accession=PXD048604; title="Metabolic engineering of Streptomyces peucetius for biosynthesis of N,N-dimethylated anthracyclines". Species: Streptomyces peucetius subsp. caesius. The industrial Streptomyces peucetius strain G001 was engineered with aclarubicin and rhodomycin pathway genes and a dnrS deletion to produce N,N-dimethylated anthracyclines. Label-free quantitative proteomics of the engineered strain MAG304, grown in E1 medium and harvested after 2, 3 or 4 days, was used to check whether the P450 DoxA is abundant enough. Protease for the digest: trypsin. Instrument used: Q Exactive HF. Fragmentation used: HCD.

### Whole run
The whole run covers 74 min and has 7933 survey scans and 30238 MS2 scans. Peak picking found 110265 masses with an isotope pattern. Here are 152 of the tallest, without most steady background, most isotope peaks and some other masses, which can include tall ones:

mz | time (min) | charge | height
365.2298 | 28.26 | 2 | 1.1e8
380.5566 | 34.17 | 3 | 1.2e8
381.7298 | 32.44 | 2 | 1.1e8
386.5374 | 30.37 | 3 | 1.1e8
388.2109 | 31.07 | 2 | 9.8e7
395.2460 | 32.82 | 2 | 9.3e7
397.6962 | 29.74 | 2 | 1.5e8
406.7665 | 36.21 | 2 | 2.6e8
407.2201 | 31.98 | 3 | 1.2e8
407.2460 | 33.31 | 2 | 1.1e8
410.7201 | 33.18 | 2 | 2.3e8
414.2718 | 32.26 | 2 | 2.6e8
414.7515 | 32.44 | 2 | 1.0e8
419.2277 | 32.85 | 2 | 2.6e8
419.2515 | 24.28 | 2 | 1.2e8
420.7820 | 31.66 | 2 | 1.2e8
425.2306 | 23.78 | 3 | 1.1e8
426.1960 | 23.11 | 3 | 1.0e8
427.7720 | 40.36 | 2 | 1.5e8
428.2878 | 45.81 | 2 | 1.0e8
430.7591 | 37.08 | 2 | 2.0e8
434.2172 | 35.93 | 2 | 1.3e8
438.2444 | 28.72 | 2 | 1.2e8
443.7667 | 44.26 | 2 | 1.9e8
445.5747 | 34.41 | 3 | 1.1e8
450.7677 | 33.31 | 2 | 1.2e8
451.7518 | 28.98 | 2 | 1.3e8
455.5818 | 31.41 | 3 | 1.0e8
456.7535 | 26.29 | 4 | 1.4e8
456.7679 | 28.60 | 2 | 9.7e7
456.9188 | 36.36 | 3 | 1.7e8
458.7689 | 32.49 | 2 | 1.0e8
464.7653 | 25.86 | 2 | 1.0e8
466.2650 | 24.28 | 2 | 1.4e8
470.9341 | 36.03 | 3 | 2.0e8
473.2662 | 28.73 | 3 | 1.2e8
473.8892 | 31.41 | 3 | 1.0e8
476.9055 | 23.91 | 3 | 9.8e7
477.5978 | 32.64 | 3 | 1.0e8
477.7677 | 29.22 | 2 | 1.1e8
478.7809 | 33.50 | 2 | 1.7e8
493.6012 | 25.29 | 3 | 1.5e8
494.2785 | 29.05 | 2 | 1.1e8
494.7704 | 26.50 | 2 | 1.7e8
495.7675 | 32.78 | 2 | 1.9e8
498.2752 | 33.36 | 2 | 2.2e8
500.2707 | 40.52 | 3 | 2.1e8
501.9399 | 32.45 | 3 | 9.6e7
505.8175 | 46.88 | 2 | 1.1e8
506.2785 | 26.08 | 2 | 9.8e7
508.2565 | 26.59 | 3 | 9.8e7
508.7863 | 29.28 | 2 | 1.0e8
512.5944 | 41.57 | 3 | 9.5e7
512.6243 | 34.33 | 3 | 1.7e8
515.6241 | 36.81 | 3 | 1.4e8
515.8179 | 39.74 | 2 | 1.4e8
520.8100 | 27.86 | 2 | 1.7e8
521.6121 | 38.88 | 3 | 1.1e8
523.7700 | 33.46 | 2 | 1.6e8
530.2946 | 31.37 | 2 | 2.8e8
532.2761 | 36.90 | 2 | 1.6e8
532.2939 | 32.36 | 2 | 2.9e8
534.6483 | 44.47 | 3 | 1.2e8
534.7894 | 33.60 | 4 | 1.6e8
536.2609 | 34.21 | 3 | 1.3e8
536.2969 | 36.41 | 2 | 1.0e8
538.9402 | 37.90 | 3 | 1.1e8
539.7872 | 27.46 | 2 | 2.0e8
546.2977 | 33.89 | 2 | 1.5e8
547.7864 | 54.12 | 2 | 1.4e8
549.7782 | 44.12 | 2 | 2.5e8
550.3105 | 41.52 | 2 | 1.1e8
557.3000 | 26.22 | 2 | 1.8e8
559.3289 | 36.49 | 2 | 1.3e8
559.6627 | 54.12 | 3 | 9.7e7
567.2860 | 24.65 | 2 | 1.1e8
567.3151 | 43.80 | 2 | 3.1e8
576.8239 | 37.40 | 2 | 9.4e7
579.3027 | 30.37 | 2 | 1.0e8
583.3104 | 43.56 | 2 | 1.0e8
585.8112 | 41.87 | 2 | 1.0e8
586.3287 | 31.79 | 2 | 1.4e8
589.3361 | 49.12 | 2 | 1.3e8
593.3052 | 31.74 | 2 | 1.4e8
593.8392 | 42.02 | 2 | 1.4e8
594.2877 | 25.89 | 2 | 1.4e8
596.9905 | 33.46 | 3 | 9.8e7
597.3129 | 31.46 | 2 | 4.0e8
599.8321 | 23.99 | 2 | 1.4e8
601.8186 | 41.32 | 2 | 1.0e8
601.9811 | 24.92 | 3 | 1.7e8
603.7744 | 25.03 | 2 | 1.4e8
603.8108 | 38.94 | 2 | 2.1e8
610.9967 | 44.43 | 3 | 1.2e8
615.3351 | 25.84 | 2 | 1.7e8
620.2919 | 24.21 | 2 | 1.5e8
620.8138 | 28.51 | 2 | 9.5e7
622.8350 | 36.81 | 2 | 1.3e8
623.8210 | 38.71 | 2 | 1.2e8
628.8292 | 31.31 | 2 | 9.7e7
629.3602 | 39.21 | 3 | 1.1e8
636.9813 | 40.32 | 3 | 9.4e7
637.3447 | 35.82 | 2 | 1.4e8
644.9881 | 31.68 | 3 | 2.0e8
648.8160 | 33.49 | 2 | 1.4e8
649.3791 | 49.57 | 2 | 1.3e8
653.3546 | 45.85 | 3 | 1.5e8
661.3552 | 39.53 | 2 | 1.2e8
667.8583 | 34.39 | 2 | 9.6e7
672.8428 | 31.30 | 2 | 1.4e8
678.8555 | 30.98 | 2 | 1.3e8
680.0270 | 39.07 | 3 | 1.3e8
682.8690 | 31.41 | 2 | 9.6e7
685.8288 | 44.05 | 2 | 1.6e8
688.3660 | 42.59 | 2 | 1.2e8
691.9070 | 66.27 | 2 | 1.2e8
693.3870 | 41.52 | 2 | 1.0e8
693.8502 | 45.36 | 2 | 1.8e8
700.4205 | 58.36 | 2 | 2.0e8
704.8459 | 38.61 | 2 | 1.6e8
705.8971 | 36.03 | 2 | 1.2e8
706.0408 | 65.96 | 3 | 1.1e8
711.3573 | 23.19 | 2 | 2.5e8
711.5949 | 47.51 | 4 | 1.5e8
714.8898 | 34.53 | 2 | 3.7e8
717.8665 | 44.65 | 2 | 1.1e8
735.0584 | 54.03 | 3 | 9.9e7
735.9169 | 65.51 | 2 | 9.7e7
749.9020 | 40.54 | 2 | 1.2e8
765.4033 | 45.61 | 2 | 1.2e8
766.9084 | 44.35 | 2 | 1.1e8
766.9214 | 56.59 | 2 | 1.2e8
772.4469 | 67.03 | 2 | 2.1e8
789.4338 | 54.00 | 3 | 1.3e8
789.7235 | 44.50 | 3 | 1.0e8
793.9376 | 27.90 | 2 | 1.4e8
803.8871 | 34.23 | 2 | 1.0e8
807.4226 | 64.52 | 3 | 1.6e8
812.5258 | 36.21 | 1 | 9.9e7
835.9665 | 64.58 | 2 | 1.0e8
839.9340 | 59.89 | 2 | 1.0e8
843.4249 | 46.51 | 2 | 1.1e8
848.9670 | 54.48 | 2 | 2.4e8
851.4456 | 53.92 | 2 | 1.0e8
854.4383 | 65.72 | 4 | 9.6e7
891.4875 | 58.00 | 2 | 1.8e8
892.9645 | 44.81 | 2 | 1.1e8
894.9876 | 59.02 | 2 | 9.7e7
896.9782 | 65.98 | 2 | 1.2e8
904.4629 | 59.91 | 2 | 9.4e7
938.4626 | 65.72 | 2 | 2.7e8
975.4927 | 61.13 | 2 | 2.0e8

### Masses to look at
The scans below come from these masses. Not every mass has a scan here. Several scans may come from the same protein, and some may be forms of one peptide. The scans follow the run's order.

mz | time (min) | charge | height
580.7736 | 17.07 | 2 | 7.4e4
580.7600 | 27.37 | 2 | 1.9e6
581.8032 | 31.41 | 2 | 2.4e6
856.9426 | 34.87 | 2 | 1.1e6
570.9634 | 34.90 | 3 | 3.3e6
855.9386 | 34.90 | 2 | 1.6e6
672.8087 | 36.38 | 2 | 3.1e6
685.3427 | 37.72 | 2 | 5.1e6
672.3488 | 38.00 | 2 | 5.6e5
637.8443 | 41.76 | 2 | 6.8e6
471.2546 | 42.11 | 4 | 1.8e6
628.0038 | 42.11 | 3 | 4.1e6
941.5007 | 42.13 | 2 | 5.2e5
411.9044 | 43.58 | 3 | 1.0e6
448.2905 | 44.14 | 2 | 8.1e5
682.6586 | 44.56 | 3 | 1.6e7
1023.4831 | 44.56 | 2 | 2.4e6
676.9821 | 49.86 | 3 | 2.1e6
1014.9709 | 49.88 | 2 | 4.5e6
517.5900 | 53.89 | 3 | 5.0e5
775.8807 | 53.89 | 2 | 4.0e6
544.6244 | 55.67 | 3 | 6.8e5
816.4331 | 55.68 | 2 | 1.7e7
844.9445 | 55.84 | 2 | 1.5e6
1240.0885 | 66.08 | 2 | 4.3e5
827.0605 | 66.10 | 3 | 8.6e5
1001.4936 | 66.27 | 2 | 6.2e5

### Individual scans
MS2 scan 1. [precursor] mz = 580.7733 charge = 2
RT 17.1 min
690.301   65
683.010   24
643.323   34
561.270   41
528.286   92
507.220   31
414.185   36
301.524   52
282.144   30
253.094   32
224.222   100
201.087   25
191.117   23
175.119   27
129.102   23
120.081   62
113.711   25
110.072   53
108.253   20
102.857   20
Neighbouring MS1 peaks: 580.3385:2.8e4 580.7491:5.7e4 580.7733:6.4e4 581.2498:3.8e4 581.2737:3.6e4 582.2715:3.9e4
What each peak is: 175.12 = y1 | 528.29 = y4 | 643.32 = y5 | 201.09 = b2 | 282.14 = b3-H2O
Plausible peptides:
1. EAVAM[Oxidation]DPQQR, high, 85%
2. anything else, very low, 15%

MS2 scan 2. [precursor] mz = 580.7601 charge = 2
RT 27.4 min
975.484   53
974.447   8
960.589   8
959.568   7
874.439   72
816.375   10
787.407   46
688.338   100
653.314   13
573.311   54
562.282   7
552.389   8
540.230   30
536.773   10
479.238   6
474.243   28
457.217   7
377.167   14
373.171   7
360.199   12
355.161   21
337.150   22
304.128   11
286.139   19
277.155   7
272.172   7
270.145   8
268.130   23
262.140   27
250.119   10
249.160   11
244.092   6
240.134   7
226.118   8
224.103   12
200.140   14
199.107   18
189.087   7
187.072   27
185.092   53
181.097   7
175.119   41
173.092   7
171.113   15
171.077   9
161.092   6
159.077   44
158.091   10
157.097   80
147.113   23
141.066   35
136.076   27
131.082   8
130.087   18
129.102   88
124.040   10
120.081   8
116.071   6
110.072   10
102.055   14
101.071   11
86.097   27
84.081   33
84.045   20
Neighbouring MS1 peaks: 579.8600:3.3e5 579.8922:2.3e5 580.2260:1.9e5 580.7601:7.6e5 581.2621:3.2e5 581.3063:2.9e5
What each peak is: 147.11 = y1 | 262.14 = y2 | 377.17 = y3 | 540.23 = y4 | 653.31 = y5 | 816.38 = y6 | 974.45 = y8 | 187.07 = b2 | 244.09 = b3 | 129.10 = y1-H2O | 130.09 = y1-NH3 | 159.08 = a2 | 84.05 = imm E-H2O | 84.08 = imm K-NH3 | 86.10 = imm L/I | 102.06 = imm E | 136.08 = imm Y
Plausible peptides:
1. GEGTYIYDDK, very high, 99%
Protein: Aspartate aminotransferase family protein (OGH68_26695, A0ABY6ICH2)

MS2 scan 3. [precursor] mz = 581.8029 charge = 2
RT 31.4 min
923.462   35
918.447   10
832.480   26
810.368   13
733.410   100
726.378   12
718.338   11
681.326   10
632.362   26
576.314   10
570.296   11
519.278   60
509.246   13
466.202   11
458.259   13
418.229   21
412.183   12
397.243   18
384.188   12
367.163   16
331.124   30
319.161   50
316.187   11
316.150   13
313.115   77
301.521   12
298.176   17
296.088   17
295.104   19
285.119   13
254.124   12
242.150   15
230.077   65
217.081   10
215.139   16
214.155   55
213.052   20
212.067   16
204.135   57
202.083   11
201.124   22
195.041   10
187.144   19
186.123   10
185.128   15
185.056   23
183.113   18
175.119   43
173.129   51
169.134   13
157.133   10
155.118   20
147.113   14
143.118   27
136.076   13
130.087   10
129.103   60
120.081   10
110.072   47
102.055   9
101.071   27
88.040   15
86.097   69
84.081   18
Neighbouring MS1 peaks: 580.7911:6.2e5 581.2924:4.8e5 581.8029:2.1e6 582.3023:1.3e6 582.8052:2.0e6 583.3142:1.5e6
What each peak is: 147.11 = y1 | 204.14 = y2 | 319.16 = y3 | 418.23 = y4 | 519.28 = y5 | 632.36 = y6 | 733.41 = y7 | 832.48 = y8 | 230.08 = b2 | 331.12 = b3 | 129.10 = y1-H2O | 130.09 = y1-NH3 | 186.12 = y2-H2O | 458.26 = y9-H2O^2 | 212.07 = b2-H2O | 213.05 = b2-NH3 | 313.12 = b3-H2O | 412.18 = b4-H2O | 88.04 = a1 | 202.08 = a2 | 173.13 = int(TV-CO) | 183.11 = int(TV-H2O) | 187.14 = int(TI-CO) | 201.12 = int(TV) | 215.14 = int(TI) | 298.18 = int(TIT-H2O) | 316.15 = int(TVD) | 316.19 = int(TIT) | 84.08 = imm K-NH3 | 86.10 = imm L/I
Plausible peptides:
1. DNTVTITVDGK, very high, 99%
Protein: LPXTG cell wall anchor domain-containing protein (OGH68_01680, A0ABY6I0D8)

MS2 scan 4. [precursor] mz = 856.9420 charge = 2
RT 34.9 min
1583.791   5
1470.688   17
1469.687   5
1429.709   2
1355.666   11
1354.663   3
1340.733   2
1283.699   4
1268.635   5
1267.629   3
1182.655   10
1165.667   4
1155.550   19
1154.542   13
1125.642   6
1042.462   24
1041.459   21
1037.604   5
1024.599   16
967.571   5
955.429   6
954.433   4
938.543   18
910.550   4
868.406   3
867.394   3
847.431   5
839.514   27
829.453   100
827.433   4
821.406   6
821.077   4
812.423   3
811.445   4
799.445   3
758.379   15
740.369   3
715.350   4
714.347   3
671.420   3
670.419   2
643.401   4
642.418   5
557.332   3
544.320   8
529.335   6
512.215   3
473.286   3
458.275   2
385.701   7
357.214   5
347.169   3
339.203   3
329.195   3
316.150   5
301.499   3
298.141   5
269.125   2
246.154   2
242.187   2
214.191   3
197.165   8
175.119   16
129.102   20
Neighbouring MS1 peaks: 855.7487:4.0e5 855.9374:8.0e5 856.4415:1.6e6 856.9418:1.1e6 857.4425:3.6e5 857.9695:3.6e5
What each peak is: 175.12 = y1 | 347.17 = y3 | 867.39 = y7 | 954.43 = y8 | 1041.46 = y9 | 1154.54 = y10 | 1267.63 = y11 | 1354.66 = y12 | 1469.69 = y13 | 242.19 = b2 | 357.21 = b3 | 557.33 = b5 | 670.42 = b6 | 339.20 = b3-H2O | 214.19 = a2 | 529.34 = a5 | 642.42 = a6 | 847.43 = precursor-NH3^2 | 671.42 = b6 isotope | 955.43 = y8 isotope | 1042.46 = y9 isotope | 1155.55 = y10 isotope | 1268.64 = y11 isotope | 1355.67 = y12 isotope | 1470.69 = y13 isotope
Plausible peptides:
1. KIDSLISSTQQYGDR as its M+2 isotope, very high, 99%

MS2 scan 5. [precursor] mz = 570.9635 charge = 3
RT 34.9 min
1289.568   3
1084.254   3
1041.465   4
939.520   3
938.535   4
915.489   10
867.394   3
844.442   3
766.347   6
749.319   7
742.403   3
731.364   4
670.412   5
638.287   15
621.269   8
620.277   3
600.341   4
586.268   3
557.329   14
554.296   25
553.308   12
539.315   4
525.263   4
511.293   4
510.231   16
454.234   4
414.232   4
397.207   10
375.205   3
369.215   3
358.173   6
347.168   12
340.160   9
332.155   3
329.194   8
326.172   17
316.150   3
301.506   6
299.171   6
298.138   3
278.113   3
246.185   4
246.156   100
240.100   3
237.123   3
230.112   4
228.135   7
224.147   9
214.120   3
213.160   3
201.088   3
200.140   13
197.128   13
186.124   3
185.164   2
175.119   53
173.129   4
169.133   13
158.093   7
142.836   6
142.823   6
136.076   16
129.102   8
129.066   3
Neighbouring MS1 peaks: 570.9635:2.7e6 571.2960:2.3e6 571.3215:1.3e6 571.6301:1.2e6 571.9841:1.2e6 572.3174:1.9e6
What each peak is: 175.12 = y1 | 347.17 = y3 | 510.23 = y4 | 638.29 = y5 | 766.35 = y6 | 867.39 = y7 | 1041.47 = y9 | 557.33 = b5 | 670.41 = b6 | 158.09 = y1-NH3 | 620.28 = y5-H2O | 749.32 = y6-NH3 | 539.32 = b5-H2O | 414.23 = b8-NH3^2 | 298.14 = int(IDS-H2O) | 316.15 = int(IDS) | 340.16 = int(TQQ-H2O) | 358.17 = int(TQQ) | 136.08 = imm Y
Plausible peptides:
1. KIDSLISSTQQYGDR, very high, 99%

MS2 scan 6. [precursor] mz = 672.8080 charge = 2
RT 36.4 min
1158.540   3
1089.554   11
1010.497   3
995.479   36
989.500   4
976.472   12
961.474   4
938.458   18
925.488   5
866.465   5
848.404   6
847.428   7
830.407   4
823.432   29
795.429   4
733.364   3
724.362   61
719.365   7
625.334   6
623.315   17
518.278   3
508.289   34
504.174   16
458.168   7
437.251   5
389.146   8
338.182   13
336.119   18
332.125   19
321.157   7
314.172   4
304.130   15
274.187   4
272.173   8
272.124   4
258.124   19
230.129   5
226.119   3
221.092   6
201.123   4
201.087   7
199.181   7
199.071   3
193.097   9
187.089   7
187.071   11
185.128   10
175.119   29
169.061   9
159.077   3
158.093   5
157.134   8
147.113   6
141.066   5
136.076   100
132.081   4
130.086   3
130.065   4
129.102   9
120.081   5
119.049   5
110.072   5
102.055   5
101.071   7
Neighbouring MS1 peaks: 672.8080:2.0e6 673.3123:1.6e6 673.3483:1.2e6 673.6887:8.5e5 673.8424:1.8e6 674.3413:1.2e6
What each peak is: 175.12 = y1 | 338.18 = y2 | 437.25 = y3 | 508.29 = y4 | 623.32 = y5 | 724.36 = y6 | 823.43 = y7 | 938.46 = y8 | 995.48 = y9 | 1158.54 = y10 | 187.07 = b2 | 158.09 = y1-NH3 | 321.16 = y2-NH3 | 169.06 = b2-H2O | 332.13 = b3-H2O | 389.15 = b4-H2O | 504.17 = b5-H2O | 102.06 = a1 | 159.08 = a2 | 193.10 = int(GY-CO) | 201.12 = int(VT) | 221.09 = int(GY) | 272.12 = int(GDV) | 336.12 = int(YGD) | 136.08 = imm Y
Plausible peptides:
1. EGYGDVTDAVYR, very high, 99%
Protein: Uncharacterized protein (OGH68_15760, A0ABY6IHN1)

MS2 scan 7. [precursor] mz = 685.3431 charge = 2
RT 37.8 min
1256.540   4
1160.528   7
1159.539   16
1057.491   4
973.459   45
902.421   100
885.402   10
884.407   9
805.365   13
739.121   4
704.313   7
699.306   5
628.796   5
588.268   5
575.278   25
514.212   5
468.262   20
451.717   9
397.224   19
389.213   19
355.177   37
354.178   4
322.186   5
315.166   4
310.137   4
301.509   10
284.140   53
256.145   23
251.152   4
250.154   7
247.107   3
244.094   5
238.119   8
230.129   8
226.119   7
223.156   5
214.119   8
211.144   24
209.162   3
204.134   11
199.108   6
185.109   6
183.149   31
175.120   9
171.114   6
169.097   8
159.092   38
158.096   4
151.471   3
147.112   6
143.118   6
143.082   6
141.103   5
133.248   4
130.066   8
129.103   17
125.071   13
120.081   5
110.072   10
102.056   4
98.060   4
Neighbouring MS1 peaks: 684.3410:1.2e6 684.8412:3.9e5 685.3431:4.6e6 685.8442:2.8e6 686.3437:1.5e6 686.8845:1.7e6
What each peak is: 147.11 = y1 | 204.13 = y2 | 389.21 = y4 | 575.28 = y6 | 704.31 = y7 | 805.37 = y8 | 902.42 = y9 | 451.72 = y9^2 | 973.46 = y10 | 1159.54 = y11 | 628.80 = y12^2 | 211.14 = b2 | 397.22 = b3 | 468.26 = b4 | 129.10 = y1-H2O | 315.17 = y3-NH3 | 884.41 = y9-H2O | 885.40 = y9-NH3 | 183.15 = a2 | 141.10 = int(AP-CO) | 169.10 = int(AP) | 171.11 = int(PT-CO) | 199.11 = int(PT) | 244.09 = int(GEG) | 256.15 = int(PW-CO) | 284.14 = int(PW) | 355.18 = int(PWA) | 514.21 = int(PTEGE) | 102.06 = imm E | 159.09 = imm W
Plausible peptides:
1. LPWAPTEGEGQGK, very high, 99%

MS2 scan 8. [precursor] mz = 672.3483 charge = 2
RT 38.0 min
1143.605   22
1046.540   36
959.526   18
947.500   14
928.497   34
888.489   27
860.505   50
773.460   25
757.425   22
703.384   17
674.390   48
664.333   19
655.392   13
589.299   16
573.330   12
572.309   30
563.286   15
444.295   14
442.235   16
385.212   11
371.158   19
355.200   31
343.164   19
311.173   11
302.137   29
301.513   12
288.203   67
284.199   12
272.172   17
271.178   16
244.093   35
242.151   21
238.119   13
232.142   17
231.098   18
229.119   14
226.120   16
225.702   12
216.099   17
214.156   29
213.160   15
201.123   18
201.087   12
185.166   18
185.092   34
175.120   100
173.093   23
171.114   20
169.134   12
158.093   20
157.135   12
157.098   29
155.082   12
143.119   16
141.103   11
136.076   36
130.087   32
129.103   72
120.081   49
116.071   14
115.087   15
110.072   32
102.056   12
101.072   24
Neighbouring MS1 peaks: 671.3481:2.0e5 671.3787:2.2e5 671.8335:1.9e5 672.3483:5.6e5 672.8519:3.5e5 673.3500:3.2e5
What each peak is: 175.12 = y1 | 573.33 = y5 | 674.39 = y6 | 773.46 = y7 | 888.49 = y8 | 959.53 = y9 | 1046.54 = y10 | 1143.61 = y11 | 572.31 = y11^2 | 201.09 = b2 | 158.09 = y1-NH3 | 385.21 = y3-H2O | 173.09 = a2 | 371.16 = int(PSAD) | 102.06 = imm E
Plausible peptides:
1. AEPSADVTGLVER, very high, 99%

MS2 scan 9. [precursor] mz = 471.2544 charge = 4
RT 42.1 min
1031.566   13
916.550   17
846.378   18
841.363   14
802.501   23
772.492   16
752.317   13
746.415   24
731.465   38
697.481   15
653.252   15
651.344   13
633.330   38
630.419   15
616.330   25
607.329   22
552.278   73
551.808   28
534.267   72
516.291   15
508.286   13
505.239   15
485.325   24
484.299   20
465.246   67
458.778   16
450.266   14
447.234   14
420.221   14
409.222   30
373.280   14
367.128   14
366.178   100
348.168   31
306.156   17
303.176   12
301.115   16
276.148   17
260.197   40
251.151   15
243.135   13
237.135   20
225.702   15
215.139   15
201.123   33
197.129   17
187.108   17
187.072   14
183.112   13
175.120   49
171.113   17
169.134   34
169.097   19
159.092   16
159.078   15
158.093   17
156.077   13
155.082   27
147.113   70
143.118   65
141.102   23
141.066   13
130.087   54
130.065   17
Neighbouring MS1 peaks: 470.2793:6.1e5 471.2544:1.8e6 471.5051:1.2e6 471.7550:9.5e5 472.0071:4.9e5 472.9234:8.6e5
What each peak is: 147.11 = y1 | 260.20 = y2 | 373.28 = y3 | 630.42 = y5 | 731.47 = y6 | 802.50 = y7 | 916.55 = y8 | 458.78 = y8^2 | 1031.57 = y9 | 516.29 = y9^2 | 551.81 = y10^2 | 616.33 = y11^2 | 366.18 = b3 | 465.25 = b4 | 552.28 = b5 | 651.34 = b6 | 130.09 = y1-NH3 | 450.27 = y8-NH3^2 | 607.33 = y11-H2O^2 | 348.17 = b3-H2O | 447.23 = b4-H2O | 534.27 = b5-H2O | 633.33 = b6-H2O | 201.12 = a2 | 159.08 = int(AD-CO) | 169.10 = int(VS-H2O) | 187.07 = int(AD) | 187.11 = int(VS) | 215.14 = int(EI-CO) | 237.14 = int(HV) | 243.14 = int(EI) | 251.15 = int(LH) | 301.12 = int(ADN)
Plausible peptides:
1. DLHVSVEADNATKEILK, very high, 99%

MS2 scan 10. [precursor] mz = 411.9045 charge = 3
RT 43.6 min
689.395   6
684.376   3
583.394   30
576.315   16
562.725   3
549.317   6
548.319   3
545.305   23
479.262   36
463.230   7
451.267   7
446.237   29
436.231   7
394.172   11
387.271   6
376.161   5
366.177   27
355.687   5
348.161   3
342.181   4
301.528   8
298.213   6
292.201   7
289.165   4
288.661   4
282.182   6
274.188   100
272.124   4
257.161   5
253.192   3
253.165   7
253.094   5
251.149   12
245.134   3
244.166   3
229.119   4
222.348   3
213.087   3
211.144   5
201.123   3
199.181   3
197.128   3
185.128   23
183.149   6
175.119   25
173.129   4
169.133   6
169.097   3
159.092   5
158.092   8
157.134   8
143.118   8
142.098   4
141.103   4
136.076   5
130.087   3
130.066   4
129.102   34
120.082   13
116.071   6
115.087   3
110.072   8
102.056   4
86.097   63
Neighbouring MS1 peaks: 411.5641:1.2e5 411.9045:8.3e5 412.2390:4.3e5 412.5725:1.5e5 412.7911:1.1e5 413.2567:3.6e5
What each peak is: 175.12 = y1 | 274.19 = y2 | 446.24 = y4 | 545.31 = y5 | 251.15 = b2 | 366.18 = b3 | 479.26 = b4 | 576.32 = b5 | 288.66 = b5^2 | 689.40 = b6 | 158.09 = y1-NH3 | 257.16 = y2-NH3 | 451.27 = a4 | 548.32 = a5 | 183.15 = int(LP-CO) | 201.12 = int(DL-CO) | 211.14 = int(LP) | 229.12 = int(DL) | 253.09 = int(HD) | 272.12 = int(VGD) | 463.23 = int(HDLP) | 86.10 = imm L/I | 110.07 = imm H
Plausible peptides:
1. LHDLPIVGDVR, very high, 99%
Protein: Aspartate aminotransferase family protein (OGH68_26695, A0ABY6ICH2)

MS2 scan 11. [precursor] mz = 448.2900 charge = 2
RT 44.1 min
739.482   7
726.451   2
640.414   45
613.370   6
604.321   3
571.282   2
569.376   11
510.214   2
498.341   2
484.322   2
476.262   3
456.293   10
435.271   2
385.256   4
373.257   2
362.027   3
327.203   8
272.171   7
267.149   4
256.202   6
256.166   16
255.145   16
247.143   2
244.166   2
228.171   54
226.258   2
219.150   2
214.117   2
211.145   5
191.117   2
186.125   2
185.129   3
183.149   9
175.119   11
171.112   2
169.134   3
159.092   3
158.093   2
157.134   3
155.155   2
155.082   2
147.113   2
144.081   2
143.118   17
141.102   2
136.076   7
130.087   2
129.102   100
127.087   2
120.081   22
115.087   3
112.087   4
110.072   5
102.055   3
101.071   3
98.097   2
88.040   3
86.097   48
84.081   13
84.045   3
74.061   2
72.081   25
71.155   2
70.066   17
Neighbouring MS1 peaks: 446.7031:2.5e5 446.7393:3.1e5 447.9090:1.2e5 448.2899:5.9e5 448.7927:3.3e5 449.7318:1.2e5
What each peak is: 175.12 = y1 | 272.17 = y2 | 456.29 = y4 | 640.41 = y6 | 739.48 = y7 | 256.17 = b3 | 158.09 = y1-NH3 | 255.15 = y2-NH3 | 129.10 = a2 | 228.17 = a3 | 157.13 = int(LA-CO) | 185.13 = int(LA) | 70.07 = imm P | 72.08 = imm V | 86.10 = imm L/I | 112.09 = imm R-NH3
Plausible peptides:
1. VGVLALAPR, moderate, 80%
2. VGVALLAPR, very low, 10%
The order of two neighbouring residues is in doubt.

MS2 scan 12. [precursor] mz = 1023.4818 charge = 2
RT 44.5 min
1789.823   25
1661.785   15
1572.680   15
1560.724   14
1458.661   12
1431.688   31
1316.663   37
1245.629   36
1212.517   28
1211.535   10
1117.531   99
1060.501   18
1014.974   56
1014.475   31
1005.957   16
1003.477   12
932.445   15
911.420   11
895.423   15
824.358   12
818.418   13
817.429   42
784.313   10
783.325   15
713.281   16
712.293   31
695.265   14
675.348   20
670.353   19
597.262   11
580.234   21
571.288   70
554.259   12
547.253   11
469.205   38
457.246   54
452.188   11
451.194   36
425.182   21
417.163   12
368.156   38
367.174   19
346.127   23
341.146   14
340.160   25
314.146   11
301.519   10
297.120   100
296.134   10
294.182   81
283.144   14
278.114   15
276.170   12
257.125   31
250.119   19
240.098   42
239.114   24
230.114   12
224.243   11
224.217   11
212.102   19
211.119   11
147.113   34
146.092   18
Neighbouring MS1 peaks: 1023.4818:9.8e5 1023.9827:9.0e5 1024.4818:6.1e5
What each peak is: 147.11 = y1 | 294.18 = y2 | 457.25 = y3 | 571.29 = y4 | 670.35 = y5 | 817.43 = y6 | 932.45 = y7 | 1003.48 = y8 | 1060.50 = y9 | 1117.53 = y10 | 1245.63 = y11 | 1316.66 = y12 | 1431.69 = y13 | 1560.72 = y14 | 1661.79 = y15 | 1789.82 = y17 | 895.42 = y17^2 | 257.13 = b2 | 314.15 = b3 | 276.17 = y2-H2O | 554.26 = y4-NH3 | 239.11 = b2-H2O | 240.10 = b2-NH3 | 296.13 = b3-H2O | 297.12 = b3-NH3 | 367.17 = b4-H2O | 368.16 = b4-NH3 | 469.21 = b5-NH3 | 597.26 = b6-H2O | 712.29 = b7-H2O | 713.28 = b7-NH3 | 783.33 = b8-H2O | 784.31 = b8-NH3 | 911.42 = b9-H2O | 1211.54 = b13-H2O | 1212.52 = b13-NH3 | 1458.66 = b15-NH3 | 1572.68 = b16-NH3 | 1014.48 = precursor-H2O^2 | 1014.97 = precursor-NH3^2 | 212.10 = int(GAT-H2O) | 230.11 = int(GAT) | 250.12 = int(NY-CO) | 278.11 = int(NY) | 346.13 = int(TED) | 417.16 = int(ATED) | 425.18 = int(NYF)
Plausible peptides:
1. QQGATEDAKGGADFVNYFK, very high, 99%

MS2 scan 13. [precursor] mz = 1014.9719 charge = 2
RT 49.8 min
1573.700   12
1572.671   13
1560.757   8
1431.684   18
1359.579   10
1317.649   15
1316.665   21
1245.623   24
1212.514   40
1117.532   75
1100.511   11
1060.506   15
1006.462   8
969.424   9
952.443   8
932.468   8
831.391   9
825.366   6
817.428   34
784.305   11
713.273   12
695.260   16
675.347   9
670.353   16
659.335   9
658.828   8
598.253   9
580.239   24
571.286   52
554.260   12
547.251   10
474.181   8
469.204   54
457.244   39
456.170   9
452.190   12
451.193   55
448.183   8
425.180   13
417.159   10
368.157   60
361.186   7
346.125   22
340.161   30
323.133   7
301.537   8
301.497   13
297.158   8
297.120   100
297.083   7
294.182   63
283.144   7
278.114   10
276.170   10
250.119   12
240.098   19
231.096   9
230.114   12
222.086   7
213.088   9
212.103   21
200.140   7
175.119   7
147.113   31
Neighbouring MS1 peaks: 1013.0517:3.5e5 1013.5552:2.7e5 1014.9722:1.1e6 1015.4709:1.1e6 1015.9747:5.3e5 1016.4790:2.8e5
Relative to scan 12, the neutral mass is about 17.02 Da lighter. Shared peaks include that scan's y5, y6, y9, y10, y11, y12, y13 and y14. Shifted by that mass: scan 12's b2 to 240.10, b3 to 297.12.
What each peak is: 147.11 = y1 | 294.18 = y2 | 457.24 = y3 | 571.29 = y4 | 670.35 = y5 | 817.43 = y6 | 1060.51 = y9 | 1117.53 = y10 | 1245.62 = y11 | 1316.67 = y12 | 658.83 = y12^2 | 1431.68 = y13 | 1560.76 = y14 | 831.39 = y15^2 | 240.10 = b2 | 297.12 = b3 | 368.16 = b4 | 469.20 = b5 | 598.25 = b6 | 713.27 = b7 | 784.31 = b8 | 969.42 = b10 | 1212.51 = b13 | 1359.58 = b14 | 1572.67 = b16 | 276.17 = y2-H2O | 554.26 = y4-NH3 | 1100.51 = y10-NH3 | 222.09 = b2-H2O | 451.19 = b5-H2O | 580.24 = b6-H2O | 695.26 = b7-H2O | 212.10 = a2 | 340.16 = a4 | 1006.46 = precursor-NH3^2 | 200.14 = int(AK) | 213.09 = int(TE-H2O) | 230.11 = int(GAT) | 231.10 = int(TE) | 250.12 = int(NY-CO) | 278.11 = int(NY) | 346.13 = int(TED) | 361.19 = int(FVN) | 417.16 = int(ATED) | 425.18 = int(NYF) | 659.34 = y12^2 isotope
Plausible peptides:
1. [Gln->pyro-Glu]-QQGATEDAKGGADFVNYFK, very high, 99%

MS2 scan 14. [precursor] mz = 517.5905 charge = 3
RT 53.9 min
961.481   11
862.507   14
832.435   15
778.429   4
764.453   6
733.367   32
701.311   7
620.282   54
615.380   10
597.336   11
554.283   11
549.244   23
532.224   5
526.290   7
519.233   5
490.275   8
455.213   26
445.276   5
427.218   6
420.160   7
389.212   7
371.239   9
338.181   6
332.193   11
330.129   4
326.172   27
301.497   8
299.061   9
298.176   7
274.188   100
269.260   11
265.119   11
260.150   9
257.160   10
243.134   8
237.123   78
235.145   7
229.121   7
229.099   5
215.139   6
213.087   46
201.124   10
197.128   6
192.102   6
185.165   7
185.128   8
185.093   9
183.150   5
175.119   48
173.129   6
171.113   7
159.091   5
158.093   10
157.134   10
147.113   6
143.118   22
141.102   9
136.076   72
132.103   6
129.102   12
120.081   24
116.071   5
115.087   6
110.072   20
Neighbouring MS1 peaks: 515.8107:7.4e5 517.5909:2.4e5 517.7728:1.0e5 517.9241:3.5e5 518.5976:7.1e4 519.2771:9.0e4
What each peak is: 175.12 = y1 | 274.19 = y2 | 389.21 = y3 | 549.24 = y4 | 620.28 = y5 | 733.37 = y6 | 832.44 = y7 | 961.48 = y8 | 265.12 = b2 | 158.09 = y1-NH3 | 257.16 = y2-NH3 | 532.22 = y4-NH3 | 701.31 = b6-H2O | 237.12 = a2 | 157.13 = int(LA-CO) | 185.09 = int(PD-CO) | 185.13 = int(LA) | 201.12 = int(DI-CO) | 213.09 = int(PD) | 215.14 = int(IE-CO) | 229.12 = int(DI) | 243.13 = int(IE) | 326.17 = int(PDI) | 455.21 = int(PDIE) | 554.28 = int(PDIEV) | 136.08 = imm Y
Plausible peptides:
1. TYPDIEVLAC[Carbamidomethyl]DVR, very high, 99%

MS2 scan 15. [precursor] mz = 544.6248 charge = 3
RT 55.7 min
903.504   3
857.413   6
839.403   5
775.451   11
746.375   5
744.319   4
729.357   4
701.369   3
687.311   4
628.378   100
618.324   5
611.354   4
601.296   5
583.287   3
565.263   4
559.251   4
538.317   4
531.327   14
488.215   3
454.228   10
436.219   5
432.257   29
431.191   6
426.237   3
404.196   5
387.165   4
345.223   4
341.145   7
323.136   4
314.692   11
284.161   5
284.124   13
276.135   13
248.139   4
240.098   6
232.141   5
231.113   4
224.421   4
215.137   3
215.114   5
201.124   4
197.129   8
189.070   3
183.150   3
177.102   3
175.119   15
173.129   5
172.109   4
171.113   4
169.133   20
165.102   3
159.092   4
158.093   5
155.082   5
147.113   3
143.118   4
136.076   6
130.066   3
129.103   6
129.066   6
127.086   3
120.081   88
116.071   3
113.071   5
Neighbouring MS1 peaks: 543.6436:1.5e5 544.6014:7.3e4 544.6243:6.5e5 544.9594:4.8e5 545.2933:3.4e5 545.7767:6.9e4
What each peak is: 175.12 = y1 | 232.14 = y2 | 345.22 = y3 | 432.26 = y4 | 531.33 = y5 | 628.38 = y6 | 314.69 = y6^2 | 775.45 = y7 | 903.50 = y8 | 171.11 = b2 | 454.23 = b5 | 601.30 = b6 | 729.36 = b7 | 857.41 = b8 | 158.09 = y1-NH3 | 215.11 = y2-NH3 | 611.35 = y6-NH3 | 436.22 = b5-H2O | 583.29 = b6-H2O | 839.40 = b8-H2O | 143.12 = a2 | 426.24 = a5 | 127.09 = int(GP-CO) | 155.08 = int(GP) | 169.13 = int(PV-CO) | 173.13 = int(SL-CO) | 197.13 = int(PV) | 201.12 = int(SL) | 248.14 = int(FQ-CO) | 276.14 = int(FQ) | 284.12 = int(PGE) | 284.16 = int(PVS) | 341.15 = int(GPGE) | 404.20 = int(FQQ) | 431.19 = int(PGEF) | 559.25 = int(PGEFQ) | 687.31 = int(PGEFQQ) | 120.08 = imm F
Plausible peptides:
1. IGPGEFQQFPVSLGR, very high, 99%

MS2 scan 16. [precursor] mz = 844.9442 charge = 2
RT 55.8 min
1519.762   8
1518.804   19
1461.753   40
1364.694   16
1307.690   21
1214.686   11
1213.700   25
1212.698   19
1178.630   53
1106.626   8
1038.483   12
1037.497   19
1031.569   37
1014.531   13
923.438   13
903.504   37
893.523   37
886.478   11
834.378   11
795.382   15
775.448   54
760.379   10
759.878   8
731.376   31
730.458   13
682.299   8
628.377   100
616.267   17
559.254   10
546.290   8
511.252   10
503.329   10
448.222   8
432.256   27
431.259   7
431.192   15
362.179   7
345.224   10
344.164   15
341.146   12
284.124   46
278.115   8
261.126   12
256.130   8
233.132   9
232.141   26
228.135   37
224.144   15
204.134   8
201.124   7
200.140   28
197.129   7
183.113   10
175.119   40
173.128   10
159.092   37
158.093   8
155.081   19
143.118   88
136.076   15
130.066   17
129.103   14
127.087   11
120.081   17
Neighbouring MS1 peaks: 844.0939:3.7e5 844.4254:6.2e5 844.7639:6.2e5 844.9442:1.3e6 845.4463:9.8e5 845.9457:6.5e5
Compared with scan 15, this peptide measures about 57.02 Da heavier. The peaks in common include that scan's y1, y2, y3, y4, y6, y7 and y8. Shifted by that mass: scan 15's b2 to 228.14, b5 to 511.25.
What each peak is: 175.12 = y1 | 232.14 = y2 | 345.22 = y3 | 432.26 = y4 | 628.38 = y6 | 775.45 = y7 | 903.50 = y8 | 1031.57 = y9 | 1178.63 = y10 | 1364.69 = y12 | 1461.75 = y13 | 731.38 = y13^2 | 228.14 = b2 | 511.25 = b5 | 158.09 = y1-NH3 | 886.48 = y8-NH3 | 1014.53 = y9-NH3 | 143.12 = a1 | 200.14 = a2 | 127.09 = int(GP-CO) | 155.08 = int(GP) | 173.13 = int(SL-CO) | 183.11 = int(SL-H2O) | 197.13 = int(PV) | 201.12 = int(SL) | 284.12 = int(PGE) | 341.15 = int(GPGE) | 431.19 = int(PGEF) | 559.25 = int(PGEFQ) | 120.08 = imm F
Plausible peptides:
1. [Carbamidomethyl]-IGPGEFQQFPVSLGR, moderate, 70%
2. anything else, very low, 30%

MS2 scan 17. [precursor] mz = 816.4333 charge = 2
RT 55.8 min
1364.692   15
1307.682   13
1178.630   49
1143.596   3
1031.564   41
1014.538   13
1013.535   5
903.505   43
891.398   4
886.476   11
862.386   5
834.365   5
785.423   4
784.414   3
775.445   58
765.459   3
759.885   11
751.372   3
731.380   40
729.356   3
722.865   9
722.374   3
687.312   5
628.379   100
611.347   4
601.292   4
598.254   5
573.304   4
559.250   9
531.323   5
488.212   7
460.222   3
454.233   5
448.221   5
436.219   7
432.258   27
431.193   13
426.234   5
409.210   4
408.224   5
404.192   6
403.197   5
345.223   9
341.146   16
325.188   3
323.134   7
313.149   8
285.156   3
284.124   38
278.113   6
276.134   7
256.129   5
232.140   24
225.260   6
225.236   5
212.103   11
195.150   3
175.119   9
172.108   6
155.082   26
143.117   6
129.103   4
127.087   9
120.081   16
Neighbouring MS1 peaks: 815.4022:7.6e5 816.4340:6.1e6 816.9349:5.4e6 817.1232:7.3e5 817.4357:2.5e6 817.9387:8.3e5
Same neutral mass as scan 15, at another charge and at about the same time. The peaks in common include scan 15's y1, y2, y3, y4, y5, y6, y7 and y8.
What each peak is: 175.12 = y1 | 232.14 = y2 | 345.22 = y3 | 432.26 = y4 | 531.32 = y5 | 628.38 = y6 | 775.45 = y7 | 903.51 = y8 | 1031.56 = y9 | 1178.63 = y10 | 1307.68 = y11 | 1364.69 = y12 | 731.38 = y13^2 | 759.89 = y14^2 | 325.19 = b4 | 454.23 = b5 | 601.29 = b6 | 729.36 = b7 | 611.35 = y6-NH3 | 886.48 = y8-NH3 | 1014.54 = y9-NH3 | 722.37 = y13-H2O^2 | 722.87 = y13-NH3^2 | 751.37 = y14-NH3^2 | 436.22 = b5-H2O | 143.12 = a2 | 426.23 = a5 | 573.30 = a6 | 127.09 = int(GP-CO) | 155.08 = int(GP) | 212.10 = int(GPG) | 276.13 = int(FQ) | 284.12 = int(PGE) | 341.15 = int(GPGE) | 404.19 = int(FQQ) | 431.19 = int(PGEF) | 559.25 = int(PGEFQ) | 687.31 = int(PGEFQQ) | 120.08 = imm F
Plausible peptides:
1. IGPGEFQQFPVSLGR, very high, 99%

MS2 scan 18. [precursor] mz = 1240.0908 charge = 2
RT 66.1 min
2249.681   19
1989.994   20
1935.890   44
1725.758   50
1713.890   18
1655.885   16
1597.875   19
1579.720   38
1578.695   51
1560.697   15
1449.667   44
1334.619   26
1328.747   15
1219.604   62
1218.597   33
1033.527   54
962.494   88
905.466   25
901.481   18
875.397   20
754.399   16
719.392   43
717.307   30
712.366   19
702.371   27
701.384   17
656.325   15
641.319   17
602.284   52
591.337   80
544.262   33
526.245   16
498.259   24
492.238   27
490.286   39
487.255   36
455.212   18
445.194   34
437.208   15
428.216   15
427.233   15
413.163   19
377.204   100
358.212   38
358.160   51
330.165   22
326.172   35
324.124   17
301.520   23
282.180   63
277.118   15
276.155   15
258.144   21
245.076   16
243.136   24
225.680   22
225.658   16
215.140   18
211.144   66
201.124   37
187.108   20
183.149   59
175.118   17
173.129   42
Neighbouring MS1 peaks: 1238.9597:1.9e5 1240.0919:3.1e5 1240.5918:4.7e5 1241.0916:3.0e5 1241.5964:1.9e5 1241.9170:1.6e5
What each peak is: 276.16 = y2 | 377.20 = y3 | 490.29 = y4 | 591.34 = y5 | 719.39 = y6 | 905.47 = y7 | 962.49 = y8 | 1033.53 = y9 | 1219.60 = y10 | 1334.62 = y11 | 1449.67 = y12 | 1578.70 = y13 | 1725.76 = y14 | 1935.89 = y16 | 187.11 = b2 | 544.26 = b5 | 641.32 = b6 | 754.40 = b7 | 901.48 = b8 | 258.14 = y2-H2O | 701.38 = y6-H2O | 702.37 = y6-NH3 | 1560.70 = y13-H2O | 282.18 = b3-H2O | 526.25 = b5-H2O | 173.13 = int(SI-CO) | 183.15 = int(PL-CO) | 201.12 = int(SI) | 211.14 = int(PL) | 215.14 = int(TI) | 243.14 = int(IE) | 245.08 = int(ED) | 277.12 = int(FE) | 326.17 = int(DPL) | 330.17 = int(SIE) | 358.16 = int(IED) | 358.21 = int(PLF) | 445.19 = int(SIED) | 455.21 = int(IEDP) | 487.26 = int(PLFE) | 602.28 = int(PLFED) | 717.31 = int(PLFEDD)
Plausible peptides:
1. VSIEDPLFEDDWAGWQTITEK, very high, 99%

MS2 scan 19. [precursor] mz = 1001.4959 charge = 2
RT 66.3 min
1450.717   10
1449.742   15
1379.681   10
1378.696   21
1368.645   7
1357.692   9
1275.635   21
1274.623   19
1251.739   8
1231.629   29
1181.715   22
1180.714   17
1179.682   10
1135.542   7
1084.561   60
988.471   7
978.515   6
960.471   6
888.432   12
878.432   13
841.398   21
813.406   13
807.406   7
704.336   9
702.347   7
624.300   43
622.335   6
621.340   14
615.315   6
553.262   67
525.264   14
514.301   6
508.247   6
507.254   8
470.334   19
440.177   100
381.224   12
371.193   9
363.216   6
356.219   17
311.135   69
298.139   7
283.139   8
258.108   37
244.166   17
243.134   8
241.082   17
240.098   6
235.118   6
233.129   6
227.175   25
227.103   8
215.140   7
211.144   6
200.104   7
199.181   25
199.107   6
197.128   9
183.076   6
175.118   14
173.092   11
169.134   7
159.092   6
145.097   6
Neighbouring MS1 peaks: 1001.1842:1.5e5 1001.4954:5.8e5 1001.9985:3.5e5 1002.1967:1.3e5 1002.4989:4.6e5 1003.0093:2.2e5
What each peak is: 244.17 = y2 | 381.22 = y3 | 888.43 = y7 | 1084.56 = y9 | 1231.63 = y10 | 1378.70 = y11 | 1449.74 = y12 | 183.08 = b2 | 311.14 = b3 | 440.18 = b4 | 553.26 = b5 | 624.30 = b6 | 363.22 = y3-H2O | 283.14 = a3 | 525.26 = a5 | 169.13 = int(PV-CO) | 197.13 = int(PV) | 200.10 = int(AQ) | 215.14 = int(EL-CO) | 235.12 = int(HP) | 240.10 = int(QE-H2O) | 243.13 = int(EL) | 258.11 = int(QE) | 371.19 = int(QEL) | 704.34 = int(PVWSYA) | 159.09 = imm W
Plausible peptides:
1. [Gln->pyro-Glu]-QAQELAFFPVWSYAHPK, very high, 99%
Protein: Aspartate aminotransferase family protein (OGH68_26695, A0ABY6ICH2)

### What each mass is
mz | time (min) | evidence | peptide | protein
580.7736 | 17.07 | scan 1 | EAVAM[Oxidation]DPQQR | -
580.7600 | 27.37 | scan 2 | GEGTYIYDDK | Aspartate aminotransferase family protein (A0ABY6ICH2)
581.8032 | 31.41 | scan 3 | DNTVTITVDGK | LPXTG cell wall anchor domain-containing protein (A0ABY6I0D8)
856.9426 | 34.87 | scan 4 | KIDSLISSTQQYGDR as its M+2 isotope | -
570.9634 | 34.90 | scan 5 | KIDSLISSTQQYGDR | -
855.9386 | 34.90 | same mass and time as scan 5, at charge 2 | KIDSLISSTQQYGDR | -
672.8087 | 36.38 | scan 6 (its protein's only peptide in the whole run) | EGYGDVTDAVYR | Uncharacterized protein (A0ABY6IHN1) (rests on one peptide)
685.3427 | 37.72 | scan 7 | LPWAPTEGEGQGK | -
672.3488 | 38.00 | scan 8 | AEPSADVTGLVER | -
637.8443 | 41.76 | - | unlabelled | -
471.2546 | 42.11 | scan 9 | DLHVSVEADNATKEILK | -
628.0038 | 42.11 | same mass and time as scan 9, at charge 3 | DLHVSVEADNATKEILK | -
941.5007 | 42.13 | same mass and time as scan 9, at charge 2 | DLHVSVEADNATKEILK | -
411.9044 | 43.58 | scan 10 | LHDLPIVGDVR | Aspartate aminotransferase family protein (A0ABY6ICH2)
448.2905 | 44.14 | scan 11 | VGVLALAPR (uncertain) | -
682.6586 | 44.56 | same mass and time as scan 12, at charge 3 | QQGATEDAKGGADFVNYFK | -
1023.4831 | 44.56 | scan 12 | QQGATEDAKGGADFVNYFK | -
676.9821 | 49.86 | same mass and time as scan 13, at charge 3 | [Gln->pyro-Glu]-QQGATEDAKGGADFVNYFK | -
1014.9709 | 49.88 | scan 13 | [Gln->pyro-Glu]-QQGATEDAKGGADFVNYFK | -
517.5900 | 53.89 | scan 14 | TYPDIEVLAC[Carbamidomethyl]DVR | -
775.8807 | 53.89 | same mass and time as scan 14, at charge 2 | TYPDIEVLAC[Carbamidomethyl]DVR | -
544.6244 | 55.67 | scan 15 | IGPGEFQQFPVSLGR | -
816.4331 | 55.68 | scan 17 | IGPGEFQQFPVSLGR | -
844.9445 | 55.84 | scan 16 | [Carbamidomethyl]-IGPGEFQQFPVSLGR (uncertain) | -
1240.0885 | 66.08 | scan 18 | VSIEDPLFEDDWAGWQTITEK | -
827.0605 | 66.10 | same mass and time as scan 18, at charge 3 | VSIEDPLFEDDWAGWQTITEK | -
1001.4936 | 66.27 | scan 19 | [Gln->pyro-Glu]-QAQELAFFPVWSYAHPK | Aspartate aminotransferase family protein (A0ABY6ICH2)

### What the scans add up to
- Scans 2, 10 and 19: 3 peptides of Aspartate aminotransferase family protein (OGH68_26695, A0ABY6ICH2). These scans cover residues 43-52, 82-98 and 367-377 of its 462 residues.